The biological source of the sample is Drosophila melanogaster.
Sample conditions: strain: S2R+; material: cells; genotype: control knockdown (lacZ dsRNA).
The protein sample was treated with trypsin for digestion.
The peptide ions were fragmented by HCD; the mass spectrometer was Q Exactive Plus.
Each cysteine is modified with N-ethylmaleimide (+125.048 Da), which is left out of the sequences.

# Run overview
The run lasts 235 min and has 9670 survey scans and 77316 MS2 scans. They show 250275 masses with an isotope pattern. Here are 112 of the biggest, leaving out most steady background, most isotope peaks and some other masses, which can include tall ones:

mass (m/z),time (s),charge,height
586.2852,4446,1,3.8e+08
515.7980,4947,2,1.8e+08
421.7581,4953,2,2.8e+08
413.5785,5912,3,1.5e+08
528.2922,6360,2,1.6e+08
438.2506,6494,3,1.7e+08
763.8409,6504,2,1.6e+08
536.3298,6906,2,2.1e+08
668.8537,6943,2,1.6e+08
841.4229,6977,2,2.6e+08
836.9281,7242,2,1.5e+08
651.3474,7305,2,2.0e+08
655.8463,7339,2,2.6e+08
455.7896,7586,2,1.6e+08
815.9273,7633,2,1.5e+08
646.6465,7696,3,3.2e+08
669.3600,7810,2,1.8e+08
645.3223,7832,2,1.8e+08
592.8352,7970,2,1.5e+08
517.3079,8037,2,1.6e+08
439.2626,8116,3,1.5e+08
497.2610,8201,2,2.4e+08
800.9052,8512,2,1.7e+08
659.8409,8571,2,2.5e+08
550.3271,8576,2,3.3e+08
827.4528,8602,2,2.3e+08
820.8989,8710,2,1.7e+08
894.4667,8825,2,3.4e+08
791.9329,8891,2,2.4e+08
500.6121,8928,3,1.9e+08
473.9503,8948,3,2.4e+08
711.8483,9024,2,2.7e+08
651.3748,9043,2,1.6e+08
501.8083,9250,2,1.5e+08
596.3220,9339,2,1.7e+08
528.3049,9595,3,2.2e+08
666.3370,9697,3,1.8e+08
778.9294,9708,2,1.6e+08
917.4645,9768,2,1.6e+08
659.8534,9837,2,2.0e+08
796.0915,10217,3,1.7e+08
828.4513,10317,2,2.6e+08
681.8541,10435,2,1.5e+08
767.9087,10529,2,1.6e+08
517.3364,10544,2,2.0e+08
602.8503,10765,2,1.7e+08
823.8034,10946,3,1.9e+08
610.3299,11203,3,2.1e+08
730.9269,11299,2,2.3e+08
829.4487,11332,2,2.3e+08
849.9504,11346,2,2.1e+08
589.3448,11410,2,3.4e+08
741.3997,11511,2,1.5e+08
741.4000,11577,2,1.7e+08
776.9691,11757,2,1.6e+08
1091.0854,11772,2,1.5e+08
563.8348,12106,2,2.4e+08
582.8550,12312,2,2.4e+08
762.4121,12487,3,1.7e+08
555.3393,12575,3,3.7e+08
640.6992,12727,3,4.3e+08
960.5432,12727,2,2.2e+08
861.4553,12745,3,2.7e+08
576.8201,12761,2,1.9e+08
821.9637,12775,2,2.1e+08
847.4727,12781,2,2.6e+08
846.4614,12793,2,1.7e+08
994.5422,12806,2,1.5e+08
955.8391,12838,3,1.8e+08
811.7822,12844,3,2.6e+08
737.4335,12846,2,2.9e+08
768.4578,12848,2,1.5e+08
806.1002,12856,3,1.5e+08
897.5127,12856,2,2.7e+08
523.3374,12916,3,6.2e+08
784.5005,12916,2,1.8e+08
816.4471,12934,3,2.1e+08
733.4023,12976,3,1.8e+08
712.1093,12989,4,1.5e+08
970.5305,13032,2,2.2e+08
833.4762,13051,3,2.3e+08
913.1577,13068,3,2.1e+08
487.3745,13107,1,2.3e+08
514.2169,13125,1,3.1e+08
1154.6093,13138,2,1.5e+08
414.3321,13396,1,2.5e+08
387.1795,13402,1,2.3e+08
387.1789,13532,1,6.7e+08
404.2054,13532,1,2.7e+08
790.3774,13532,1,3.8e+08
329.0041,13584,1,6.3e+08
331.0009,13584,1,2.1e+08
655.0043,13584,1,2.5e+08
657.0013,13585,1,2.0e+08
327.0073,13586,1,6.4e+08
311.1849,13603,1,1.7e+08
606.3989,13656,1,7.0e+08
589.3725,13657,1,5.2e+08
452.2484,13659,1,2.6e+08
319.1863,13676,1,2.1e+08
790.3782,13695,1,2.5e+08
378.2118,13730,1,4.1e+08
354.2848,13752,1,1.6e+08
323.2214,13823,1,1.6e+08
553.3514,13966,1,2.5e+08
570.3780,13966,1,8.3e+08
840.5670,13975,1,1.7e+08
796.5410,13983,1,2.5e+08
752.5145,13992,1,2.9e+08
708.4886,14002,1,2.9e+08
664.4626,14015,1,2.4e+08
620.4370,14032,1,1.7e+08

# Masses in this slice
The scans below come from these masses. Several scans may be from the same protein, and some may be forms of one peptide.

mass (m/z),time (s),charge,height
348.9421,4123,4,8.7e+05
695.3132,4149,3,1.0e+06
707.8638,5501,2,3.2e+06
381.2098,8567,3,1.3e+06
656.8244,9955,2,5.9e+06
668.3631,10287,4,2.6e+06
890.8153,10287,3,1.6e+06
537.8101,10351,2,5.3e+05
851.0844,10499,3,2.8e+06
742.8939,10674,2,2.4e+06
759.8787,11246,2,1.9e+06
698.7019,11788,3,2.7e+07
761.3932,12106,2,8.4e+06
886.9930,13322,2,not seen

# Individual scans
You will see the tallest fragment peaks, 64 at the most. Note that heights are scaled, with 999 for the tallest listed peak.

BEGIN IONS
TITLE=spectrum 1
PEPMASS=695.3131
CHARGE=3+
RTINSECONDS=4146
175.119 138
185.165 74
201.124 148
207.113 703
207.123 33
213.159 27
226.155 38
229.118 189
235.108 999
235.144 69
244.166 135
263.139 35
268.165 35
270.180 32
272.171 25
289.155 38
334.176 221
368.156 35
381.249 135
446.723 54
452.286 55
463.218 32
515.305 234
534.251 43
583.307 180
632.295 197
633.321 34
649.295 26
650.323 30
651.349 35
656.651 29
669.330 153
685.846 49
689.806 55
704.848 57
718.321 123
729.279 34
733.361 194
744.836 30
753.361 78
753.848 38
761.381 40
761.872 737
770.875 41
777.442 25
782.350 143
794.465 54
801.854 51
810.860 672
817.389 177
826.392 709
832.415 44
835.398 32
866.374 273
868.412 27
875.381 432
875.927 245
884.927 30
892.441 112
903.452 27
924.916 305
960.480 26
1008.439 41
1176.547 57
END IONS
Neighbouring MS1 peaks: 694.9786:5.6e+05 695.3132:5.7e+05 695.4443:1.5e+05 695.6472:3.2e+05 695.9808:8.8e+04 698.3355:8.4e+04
Candidate: no peptide assigned

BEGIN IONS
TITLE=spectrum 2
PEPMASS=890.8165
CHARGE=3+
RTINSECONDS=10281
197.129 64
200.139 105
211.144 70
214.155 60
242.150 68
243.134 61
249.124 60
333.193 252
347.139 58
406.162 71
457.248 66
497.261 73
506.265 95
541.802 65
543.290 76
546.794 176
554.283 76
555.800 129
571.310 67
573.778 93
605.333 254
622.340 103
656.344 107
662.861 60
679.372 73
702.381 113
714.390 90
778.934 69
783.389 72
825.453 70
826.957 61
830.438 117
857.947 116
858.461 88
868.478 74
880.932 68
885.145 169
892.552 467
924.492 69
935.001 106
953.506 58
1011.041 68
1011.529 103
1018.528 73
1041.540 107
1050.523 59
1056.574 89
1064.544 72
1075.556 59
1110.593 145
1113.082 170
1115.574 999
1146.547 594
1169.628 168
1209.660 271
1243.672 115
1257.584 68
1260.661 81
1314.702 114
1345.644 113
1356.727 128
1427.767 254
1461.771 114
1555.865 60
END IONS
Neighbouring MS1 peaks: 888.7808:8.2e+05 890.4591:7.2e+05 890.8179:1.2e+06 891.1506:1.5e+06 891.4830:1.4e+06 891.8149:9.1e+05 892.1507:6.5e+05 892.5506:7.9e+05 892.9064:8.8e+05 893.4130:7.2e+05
Candidate: SPTTRPVGQSVVFAKPTDLENIWK, probability 0.99
Ion assignments: 197.13 -> internal-PV, 200.14 -> internal-AK, 243.13 -> internal-LE, 333.19 -> y2, 497.26 -> b10-H2O²⁺, 506.27 -> b10²⁺, 543.29 -> b5, 546.79 -> b11-H2O²⁺, 555.80 -> b11²⁺, 605.33 -> b12²⁺, 622.34 -> y10²⁺, 714.39 -> b14²⁺, 826.96 -> b16²⁺, 868.48 -> b17-H2O²⁺, 885.15 -> precursor-NH3³⁺, 924.49 -> b9, 935.00 -> b18²⁺, 1011.53 -> b10, 1018.53 -> y8, 1110.59 -> b11, 1113.08 -> b21²⁺, 1115.57 -> y9, 1169.63 -> b22²⁺, 1209.66 -> b12, 1243.67 -> y10, 1314.70 -> y11, 1356.73 -> b13, 1427.77 -> b14, 1461.77 -> y12, 1555.87 -> b15

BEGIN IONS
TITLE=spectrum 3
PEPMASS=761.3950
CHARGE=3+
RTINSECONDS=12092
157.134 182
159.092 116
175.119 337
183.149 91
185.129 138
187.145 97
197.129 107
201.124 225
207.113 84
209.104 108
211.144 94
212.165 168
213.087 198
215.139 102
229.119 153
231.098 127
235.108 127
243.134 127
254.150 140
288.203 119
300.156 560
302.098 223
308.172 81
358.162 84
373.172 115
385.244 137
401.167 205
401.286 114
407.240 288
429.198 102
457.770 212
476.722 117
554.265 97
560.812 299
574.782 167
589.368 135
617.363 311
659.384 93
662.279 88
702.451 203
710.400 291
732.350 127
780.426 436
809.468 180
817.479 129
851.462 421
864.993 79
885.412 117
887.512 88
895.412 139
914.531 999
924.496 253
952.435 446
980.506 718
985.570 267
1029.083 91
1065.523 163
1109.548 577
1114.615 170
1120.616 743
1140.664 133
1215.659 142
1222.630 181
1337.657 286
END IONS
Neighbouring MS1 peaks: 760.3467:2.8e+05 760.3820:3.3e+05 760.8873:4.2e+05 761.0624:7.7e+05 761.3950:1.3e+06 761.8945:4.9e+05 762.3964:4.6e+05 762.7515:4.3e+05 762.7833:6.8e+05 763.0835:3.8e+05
Candidate: HAVVPCYGLTEAPDISTIIR picked at isotope +2, probability 0.99
Ion assignments: 175.12 -> y1, 209.10 -> b2, 288.20 -> y2, 308.17 -> b3, 401.29 -> y3, 407.24 -> b4, 457.77 -> y8²⁺, 476.72 -> b8²⁺, 574.78 -> b10-H2O²⁺, 589.37 -> y5, 702.45 -> y6, 732.35 -> b6, 817.48 -> y7, 895.41 -> b7, 914.53 -> y8, 952.44 -> b8, 985.57 -> y9, 1065.52 -> b9, 1114.62 -> y10, 1215.66 -> y11

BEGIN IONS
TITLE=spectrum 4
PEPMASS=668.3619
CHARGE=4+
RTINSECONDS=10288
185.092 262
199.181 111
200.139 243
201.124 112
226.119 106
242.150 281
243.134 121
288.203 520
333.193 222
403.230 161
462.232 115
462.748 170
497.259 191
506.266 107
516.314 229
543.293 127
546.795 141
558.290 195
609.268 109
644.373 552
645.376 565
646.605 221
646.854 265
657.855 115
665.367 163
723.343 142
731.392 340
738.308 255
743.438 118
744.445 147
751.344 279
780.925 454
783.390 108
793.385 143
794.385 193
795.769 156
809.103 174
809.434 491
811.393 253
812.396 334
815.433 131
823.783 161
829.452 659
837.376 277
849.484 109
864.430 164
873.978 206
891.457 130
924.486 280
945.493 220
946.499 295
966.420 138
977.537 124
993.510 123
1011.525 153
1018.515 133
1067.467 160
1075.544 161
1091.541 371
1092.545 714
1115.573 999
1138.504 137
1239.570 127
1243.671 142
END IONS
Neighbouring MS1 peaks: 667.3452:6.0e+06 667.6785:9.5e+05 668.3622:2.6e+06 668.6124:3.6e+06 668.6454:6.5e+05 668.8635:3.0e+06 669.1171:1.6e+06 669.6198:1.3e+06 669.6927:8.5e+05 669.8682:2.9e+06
The same neutral mass as scan 2, at another charge and at about the same time. The peaks in common include that scan's b5, b9, b10, b10²⁺, y2, y8, y9 and y10.
Candidate: SPTTRPVGQSVVFAKPTDLENIWK, probability 0.99
Ion assignments: 185.09 -> b2, 333.19 -> y2, 462.75 -> b9²⁺, 497.26 -> b10-H2O²⁺, 506.27 -> b10²⁺, 543.29 -> b5, 546.80 -> b11-H2O²⁺, 558.29 -> y9²⁺, 646.61 -> y23⁴⁺, 646.85 -> y23⁴⁺+i, 657.86 -> y11²⁺, 731.39 -> y12²⁺, 780.93 -> y13²⁺, 795.77 -> y21³⁺, 829.45 -> y22³⁺, 873.98 -> y15²⁺, 924.49 -> b9, 993.51 -> b10-H2O, 1011.53 -> b10, 1018.52 -> y8, 1115.57 -> y9, 1243.67 -> y10

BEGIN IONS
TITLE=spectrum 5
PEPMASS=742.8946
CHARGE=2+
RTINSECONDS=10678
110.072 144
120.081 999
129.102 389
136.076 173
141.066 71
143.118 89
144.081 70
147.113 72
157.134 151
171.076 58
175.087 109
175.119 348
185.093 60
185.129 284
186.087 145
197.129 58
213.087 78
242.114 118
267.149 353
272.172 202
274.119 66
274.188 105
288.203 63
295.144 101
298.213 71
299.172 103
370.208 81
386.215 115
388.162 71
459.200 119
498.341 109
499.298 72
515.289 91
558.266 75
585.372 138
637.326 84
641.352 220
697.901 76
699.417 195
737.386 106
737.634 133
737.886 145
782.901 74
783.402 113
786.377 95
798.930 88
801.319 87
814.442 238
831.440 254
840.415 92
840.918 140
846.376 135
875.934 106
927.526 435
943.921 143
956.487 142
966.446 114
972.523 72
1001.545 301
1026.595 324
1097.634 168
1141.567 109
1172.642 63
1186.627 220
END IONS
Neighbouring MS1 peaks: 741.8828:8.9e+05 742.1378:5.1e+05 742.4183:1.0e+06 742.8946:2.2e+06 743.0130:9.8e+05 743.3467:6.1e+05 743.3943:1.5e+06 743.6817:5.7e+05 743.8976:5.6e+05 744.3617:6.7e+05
Candidate: SGPASLDFLAHTLR, probability 0.90
Ion assignments: 110.07 -> imm H, 120.08 -> imm F, 175.12 -> y1, 242.11 -> b3, 288.20 -> y2, 972.52 -> y8, 1172.64 -> y10

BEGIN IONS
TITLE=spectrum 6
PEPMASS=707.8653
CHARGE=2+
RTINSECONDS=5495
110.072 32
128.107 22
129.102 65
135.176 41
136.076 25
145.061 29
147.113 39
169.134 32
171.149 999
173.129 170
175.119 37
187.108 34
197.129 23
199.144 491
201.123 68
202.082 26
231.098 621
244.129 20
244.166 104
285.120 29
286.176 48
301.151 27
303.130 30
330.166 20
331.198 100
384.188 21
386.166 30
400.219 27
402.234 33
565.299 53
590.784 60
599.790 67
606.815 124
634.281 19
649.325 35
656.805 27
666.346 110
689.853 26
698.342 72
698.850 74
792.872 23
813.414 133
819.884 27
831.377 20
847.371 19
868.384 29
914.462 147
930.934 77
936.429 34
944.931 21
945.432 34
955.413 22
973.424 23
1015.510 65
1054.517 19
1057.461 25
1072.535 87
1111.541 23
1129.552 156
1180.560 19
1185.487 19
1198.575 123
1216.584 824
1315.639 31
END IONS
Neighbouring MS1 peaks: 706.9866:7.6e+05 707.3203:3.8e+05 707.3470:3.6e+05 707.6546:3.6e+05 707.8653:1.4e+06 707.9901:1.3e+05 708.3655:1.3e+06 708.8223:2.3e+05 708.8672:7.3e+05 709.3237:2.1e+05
Candidate: VVSGGTTFTYASPK, probability 0.99
Ion assignments: 129.10 -> y1-H2O, 136.08 -> imm Y, 145.06 -> internal-SG, 147.11 -> y1, 171.15 -> a2, 187.11 -> internal-VS, 199.14 -> b2, 202.08 -> internal-SGG, 244.13 -> internal-VSG, 244.17 -> y2, 286.18 -> b3, 301.15 -> internal-VSGG, 303.13 -> internal-SGGT, 331.20 -> y3, 400.22 -> b5, 402.23 -> y4, 565.30 -> y5, 599.79 -> y12-H2O²⁺, 649.33 -> y6-NH3, 666.35 -> y6, 813.41 -> y7, 914.46 -> y8, 1015.51 -> y9, 1054.52 -> y10-H2O, 1072.54 -> y10, 1111.54 -> y11-H2O, 1129.55 -> y11, 1198.58 -> y12-H2O, 1216.58 -> y12

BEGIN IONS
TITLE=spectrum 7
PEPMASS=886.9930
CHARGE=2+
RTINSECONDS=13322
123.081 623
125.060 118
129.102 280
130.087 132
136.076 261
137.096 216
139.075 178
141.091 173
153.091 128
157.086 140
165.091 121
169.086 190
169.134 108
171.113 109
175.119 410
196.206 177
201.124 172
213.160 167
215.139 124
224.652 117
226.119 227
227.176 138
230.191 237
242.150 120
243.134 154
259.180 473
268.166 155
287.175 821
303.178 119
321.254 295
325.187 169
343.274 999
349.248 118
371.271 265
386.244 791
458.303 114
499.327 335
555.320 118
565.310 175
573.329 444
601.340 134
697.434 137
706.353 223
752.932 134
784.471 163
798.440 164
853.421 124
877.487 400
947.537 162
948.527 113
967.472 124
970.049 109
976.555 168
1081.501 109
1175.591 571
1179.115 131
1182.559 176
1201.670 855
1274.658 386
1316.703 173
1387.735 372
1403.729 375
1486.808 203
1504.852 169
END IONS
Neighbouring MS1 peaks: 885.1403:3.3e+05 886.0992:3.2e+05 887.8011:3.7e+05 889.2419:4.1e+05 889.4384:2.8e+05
Candidate: [Delta:H(2)C(2)]-FLVLVCYSPAALAVR, probability 0.80; alternatively other, probability 0.20
Ion assignments: 136.08 -> imm Y, 175.12 -> y1, 259.18 -> a2, 287.18 -> b2, 386.24 -> b3, 499.33 -> b4, 697.43 -> y7, 784.47 -> y8, 947.54 -> y9, 1175.59 -> y10, 1274.66 -> y11, 1387.74 -> y12, 1486.81 -> y13

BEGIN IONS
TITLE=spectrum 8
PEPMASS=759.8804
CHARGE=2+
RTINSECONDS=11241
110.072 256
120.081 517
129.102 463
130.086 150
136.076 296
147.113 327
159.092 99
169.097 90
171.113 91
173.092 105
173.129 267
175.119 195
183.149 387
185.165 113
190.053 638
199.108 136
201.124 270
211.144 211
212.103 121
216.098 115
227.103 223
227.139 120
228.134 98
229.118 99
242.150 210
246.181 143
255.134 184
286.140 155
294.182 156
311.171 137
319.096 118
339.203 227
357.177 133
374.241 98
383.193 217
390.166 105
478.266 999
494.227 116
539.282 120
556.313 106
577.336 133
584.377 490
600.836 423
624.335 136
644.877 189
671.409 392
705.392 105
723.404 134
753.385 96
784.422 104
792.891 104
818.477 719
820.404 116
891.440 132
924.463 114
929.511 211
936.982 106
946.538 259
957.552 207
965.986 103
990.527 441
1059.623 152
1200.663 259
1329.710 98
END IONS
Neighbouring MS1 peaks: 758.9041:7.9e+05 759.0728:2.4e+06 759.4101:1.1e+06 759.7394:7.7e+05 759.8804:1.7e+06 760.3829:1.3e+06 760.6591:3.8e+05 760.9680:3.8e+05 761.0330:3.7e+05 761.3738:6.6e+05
Candidate: [Acetyl]-M[Oxidation]EPIGDLQVPSFK, probability 0.99
Ion assignments: 120.08 -> imm F, 129.10 -> y1-H2O, 130.09 -> y1-NH3, 147.11 -> y1, 190.05 -> b1, 286.14 -> internal-IGD, 294.18 -> y2, 319.10 -> b2, 357.18 -> internal-DLQ, 383.19 -> internal-PIGD, 478.27 -> y4, 577.34 -> y5, 600.84 -> y11²⁺, 624.34 -> internal-PIGDLQ, 705.39 -> y6, 818.48 -> y7, 990.53 -> y9, 1200.66 -> y11, 1329.71 -> y12

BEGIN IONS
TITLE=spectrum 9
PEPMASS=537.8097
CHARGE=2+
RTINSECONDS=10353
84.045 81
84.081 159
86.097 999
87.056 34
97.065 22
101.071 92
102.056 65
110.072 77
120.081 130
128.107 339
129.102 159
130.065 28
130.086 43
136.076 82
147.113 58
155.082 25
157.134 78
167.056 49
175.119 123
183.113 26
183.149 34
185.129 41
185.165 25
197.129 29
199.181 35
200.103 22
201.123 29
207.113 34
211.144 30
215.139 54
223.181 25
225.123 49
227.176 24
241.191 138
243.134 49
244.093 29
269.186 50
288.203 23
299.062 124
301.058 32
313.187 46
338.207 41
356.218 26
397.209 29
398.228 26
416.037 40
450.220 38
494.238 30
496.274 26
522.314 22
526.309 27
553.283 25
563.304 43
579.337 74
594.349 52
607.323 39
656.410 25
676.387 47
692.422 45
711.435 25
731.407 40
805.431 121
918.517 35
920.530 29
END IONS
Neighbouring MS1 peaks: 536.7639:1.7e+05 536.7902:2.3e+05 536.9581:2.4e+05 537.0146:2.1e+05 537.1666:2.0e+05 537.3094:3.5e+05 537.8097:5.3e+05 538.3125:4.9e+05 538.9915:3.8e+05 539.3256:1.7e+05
Candidate: not identified

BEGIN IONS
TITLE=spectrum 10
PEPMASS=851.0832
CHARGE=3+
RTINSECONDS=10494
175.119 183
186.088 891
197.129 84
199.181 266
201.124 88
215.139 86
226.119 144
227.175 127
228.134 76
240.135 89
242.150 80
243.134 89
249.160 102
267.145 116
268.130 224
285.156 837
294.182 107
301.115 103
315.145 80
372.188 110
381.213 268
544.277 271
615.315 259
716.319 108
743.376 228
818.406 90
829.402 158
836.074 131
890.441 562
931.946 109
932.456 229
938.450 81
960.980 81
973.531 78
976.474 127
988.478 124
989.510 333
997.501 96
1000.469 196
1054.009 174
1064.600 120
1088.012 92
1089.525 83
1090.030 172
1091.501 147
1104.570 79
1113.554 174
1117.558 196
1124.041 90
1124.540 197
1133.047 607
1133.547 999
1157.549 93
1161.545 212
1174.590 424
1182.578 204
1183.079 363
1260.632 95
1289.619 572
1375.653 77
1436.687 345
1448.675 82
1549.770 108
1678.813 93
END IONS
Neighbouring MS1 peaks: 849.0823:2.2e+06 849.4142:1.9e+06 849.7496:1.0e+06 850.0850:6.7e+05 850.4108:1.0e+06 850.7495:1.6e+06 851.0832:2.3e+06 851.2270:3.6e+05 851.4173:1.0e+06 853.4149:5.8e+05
Candidate: no peptide assigned

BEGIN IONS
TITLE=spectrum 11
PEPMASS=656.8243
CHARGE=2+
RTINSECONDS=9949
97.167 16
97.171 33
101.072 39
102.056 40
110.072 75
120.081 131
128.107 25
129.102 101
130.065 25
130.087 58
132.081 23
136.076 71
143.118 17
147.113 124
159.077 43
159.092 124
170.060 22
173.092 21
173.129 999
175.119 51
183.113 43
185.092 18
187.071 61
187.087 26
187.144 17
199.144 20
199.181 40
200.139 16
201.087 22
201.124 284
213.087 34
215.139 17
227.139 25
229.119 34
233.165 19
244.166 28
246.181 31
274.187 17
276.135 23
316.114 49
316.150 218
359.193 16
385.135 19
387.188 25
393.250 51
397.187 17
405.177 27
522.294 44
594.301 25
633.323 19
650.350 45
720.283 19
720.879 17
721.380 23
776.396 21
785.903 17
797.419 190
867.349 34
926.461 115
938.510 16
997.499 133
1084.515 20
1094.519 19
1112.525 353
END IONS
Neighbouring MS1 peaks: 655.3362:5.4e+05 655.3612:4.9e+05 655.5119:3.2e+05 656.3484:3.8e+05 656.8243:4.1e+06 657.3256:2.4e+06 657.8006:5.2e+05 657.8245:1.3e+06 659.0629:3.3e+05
Candidate: SLDAEFQEFVK, probability 0.99
Ion assignments: 101.07 -> imm Q, 102.06 -> imm E, 120.08 -> imm F, 129.10 -> y1-H2O, 130.09 -> y1-NH3, 147.11 -> y1, 159.08 -> internal-DA-CO, 173.09 -> internal-AE-CO, 173.13 -> a2, 183.11 -> b2-H2O, 187.07 -> internal-DA, 201.09 -> internal-AE, 201.12 -> b2, 229.12 -> internal-LD, 246.18 -> y2, 276.14 -> internal-FQ, 316.11 -> internal-DAE, 316.15 -> b3, 359.19 -> a4, 387.19 -> b4, 393.25 -> y3, 405.18 -> internal-EFQ, 522.29 -> y4, 633.32 -> y5-NH3, 650.35 -> y5, 797.42 -> y6, 926.46 -> y7, 997.50 -> y8, 1094.52 -> y9-H2O, 1112.53 -> y9

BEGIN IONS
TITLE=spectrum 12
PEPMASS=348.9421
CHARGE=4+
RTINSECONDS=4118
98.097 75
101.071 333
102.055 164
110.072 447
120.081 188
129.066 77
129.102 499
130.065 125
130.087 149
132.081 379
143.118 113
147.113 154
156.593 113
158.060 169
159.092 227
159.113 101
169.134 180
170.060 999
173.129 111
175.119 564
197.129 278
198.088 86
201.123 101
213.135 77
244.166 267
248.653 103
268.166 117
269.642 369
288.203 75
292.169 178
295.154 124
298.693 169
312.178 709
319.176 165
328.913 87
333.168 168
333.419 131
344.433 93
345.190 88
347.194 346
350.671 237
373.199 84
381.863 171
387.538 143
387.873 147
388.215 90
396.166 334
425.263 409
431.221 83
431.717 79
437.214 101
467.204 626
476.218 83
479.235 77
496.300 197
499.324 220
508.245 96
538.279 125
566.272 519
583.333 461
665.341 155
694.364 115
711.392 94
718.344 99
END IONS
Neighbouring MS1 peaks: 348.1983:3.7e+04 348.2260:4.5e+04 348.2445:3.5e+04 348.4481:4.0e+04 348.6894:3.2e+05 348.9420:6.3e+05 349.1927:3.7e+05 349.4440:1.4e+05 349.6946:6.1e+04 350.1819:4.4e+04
Candidate: QFHAVVQSAIHR, probability 0.99
Ion assignments: 101.07 -> a1, 110.07 -> imm H, 120.08 -> imm F, 156.59 -> y2²⁺, 175.12 -> y1, 213.14 -> y3²⁺, 248.65 -> y4²⁺, 292.17 -> y5²⁺, 295.15 -> y2-NH3, 312.18 -> y2, 347.19 -> y6-H2O²⁺, 396.17 -> b3-NH3, 425.26 -> y3, 467.20 -> b4-NH3, 496.30 -> y4, 566.27 -> b5-NH3, 583.33 -> y5, 665.34 -> b6-NH3, 694.36 -> y6-NH3, 711.39 -> y6

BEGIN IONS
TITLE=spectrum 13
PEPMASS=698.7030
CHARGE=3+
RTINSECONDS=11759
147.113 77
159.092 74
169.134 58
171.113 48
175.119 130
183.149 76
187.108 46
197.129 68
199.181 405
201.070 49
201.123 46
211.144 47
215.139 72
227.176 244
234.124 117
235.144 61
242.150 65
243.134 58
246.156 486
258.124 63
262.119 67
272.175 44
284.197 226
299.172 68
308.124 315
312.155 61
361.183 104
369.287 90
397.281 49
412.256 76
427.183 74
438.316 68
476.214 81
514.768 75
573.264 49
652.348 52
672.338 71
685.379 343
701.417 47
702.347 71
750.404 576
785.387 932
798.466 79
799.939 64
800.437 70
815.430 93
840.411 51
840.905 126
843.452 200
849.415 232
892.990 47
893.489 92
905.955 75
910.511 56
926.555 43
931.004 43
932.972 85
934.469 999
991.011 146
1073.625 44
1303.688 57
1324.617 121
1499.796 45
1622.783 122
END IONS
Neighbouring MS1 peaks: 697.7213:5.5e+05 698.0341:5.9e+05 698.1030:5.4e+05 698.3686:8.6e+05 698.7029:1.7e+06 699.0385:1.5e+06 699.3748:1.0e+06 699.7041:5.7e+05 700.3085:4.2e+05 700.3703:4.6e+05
Candidate: ILGLQPESLDRIWPDDAR, probability 0.99
Ion assignments: 159.09 -> imm W, 171.11 -> internal-LG, 175.12 -> y1, 199.18 -> a2, 201.12 -> internal-SL, 227.18 -> b2, 242.15 -> internal-LQ, 246.16 -> y2, 284.20 -> b3, 299.17 -> internal-GLQ, 361.18 -> y3, 369.29 -> a4, 397.28 -> b4, 412.26 -> internal-LGLQ, 476.21 -> y4, 514.77 -> y8²⁺, 573.26 -> y5, 672.34 -> y11²⁺, 785.39 -> y13²⁺, 840.41 -> y14-H2O²⁺, 840.91 -> y14-NH3²⁺, 849.42 -> y14²⁺, 905.96 -> y15²⁺, 934.47 -> y16²⁺, 991.01 -> y17²⁺
Likely also present: SGYVSVPVDDFKIPVWQR (3+, m/z 698.03): 308.12 -> b3, 685.38 -> y5, 798.47 -> y6, 926.56 -> y7, 1073.63 -> y8, 1303.69 -> y10, 1499.80 -> y12

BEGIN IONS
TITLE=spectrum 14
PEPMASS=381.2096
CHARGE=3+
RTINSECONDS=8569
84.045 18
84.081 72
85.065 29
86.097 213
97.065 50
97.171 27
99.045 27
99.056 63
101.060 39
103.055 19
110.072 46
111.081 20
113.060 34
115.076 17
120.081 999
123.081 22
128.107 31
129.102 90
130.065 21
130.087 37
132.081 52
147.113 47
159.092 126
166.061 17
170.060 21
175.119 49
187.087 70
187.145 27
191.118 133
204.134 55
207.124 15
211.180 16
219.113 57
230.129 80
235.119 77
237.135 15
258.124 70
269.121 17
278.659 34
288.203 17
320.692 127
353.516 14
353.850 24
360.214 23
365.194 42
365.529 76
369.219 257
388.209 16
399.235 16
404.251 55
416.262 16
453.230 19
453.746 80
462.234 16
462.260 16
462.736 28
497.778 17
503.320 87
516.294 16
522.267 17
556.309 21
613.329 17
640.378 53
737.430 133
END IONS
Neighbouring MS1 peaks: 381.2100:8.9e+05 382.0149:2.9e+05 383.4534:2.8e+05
Candidate: FAWPHVSLGK, probability 0.99
Ion assignments: 84.08 -> imm K-NH3, 86.10 -> imm L/I, 110.07 -> imm H, 120.08 -> imm F, 129.10 -> y1-H2O, 130.09 -> y1-NH3, 147.11 -> y1, 159.09 -> imm W, 191.12 -> a2, 204.13 -> y2, 207.12 -> internal-PH-CO, 219.11 -> b2, 230.13 -> internal-AW-CO, 235.12 -> internal-PH, 237.14 -> internal-HV, 258.12 -> internal-AW, 320.69 -> y6²⁺, 360.21 -> y7-H2O²⁺, 369.22 -> y7²⁺, 404.25 -> y4, 453.75 -> y8-NH3²⁺, 462.26 -> y8²⁺, 497.78 -> y9²⁺, 503.32 -> y5, 640.38 -> y6, 737.43 -> y7

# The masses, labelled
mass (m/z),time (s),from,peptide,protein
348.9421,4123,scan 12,QFHAVVQSAIHR,EG:95B7.8
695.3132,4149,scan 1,unknown,-
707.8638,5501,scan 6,VVSGGTTFTYASPK,EG:95B7.8
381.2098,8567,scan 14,FAWPHVSLGK,EG:95B7.8
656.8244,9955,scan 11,SLDAEFQEFVK,a variant or close relative of EG:95B7.8
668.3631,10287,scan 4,SPTTRPVGQSVVFAKPTDLENIWK,EG:95B7.8
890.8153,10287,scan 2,SPTTRPVGQSVVFAKPTDLENIWK,EG:95B7.8
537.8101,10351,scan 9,unknown,-
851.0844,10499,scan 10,unknown,-
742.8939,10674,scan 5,SGPASLDFLAHTLR,a variant or close relative of EG:95B7.8
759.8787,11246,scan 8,[Acetyl]-M[Oxidation]EPIGDLQVPSFK,EG:95B7.8
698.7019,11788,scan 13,ILGLQPESLDRIWPDDAR,EG:95B7.8
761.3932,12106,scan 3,HAVVPCYGLTEAPDISTIIR picked at isotope +2,EG:95B7.8
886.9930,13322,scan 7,[Delta:H(2)C(2)]-FLVLVCYSPAALAVR (uncertain),"EG:95B7.8, if the peptide is right"

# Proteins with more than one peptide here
- Scans 2, 3, 4, 5, 6, 8, 11, 12, 13 and 14: 9 peptides of RNA helicase (EG:95B7.8, O76911) or of its close relatives. Scan 7 may belong here too.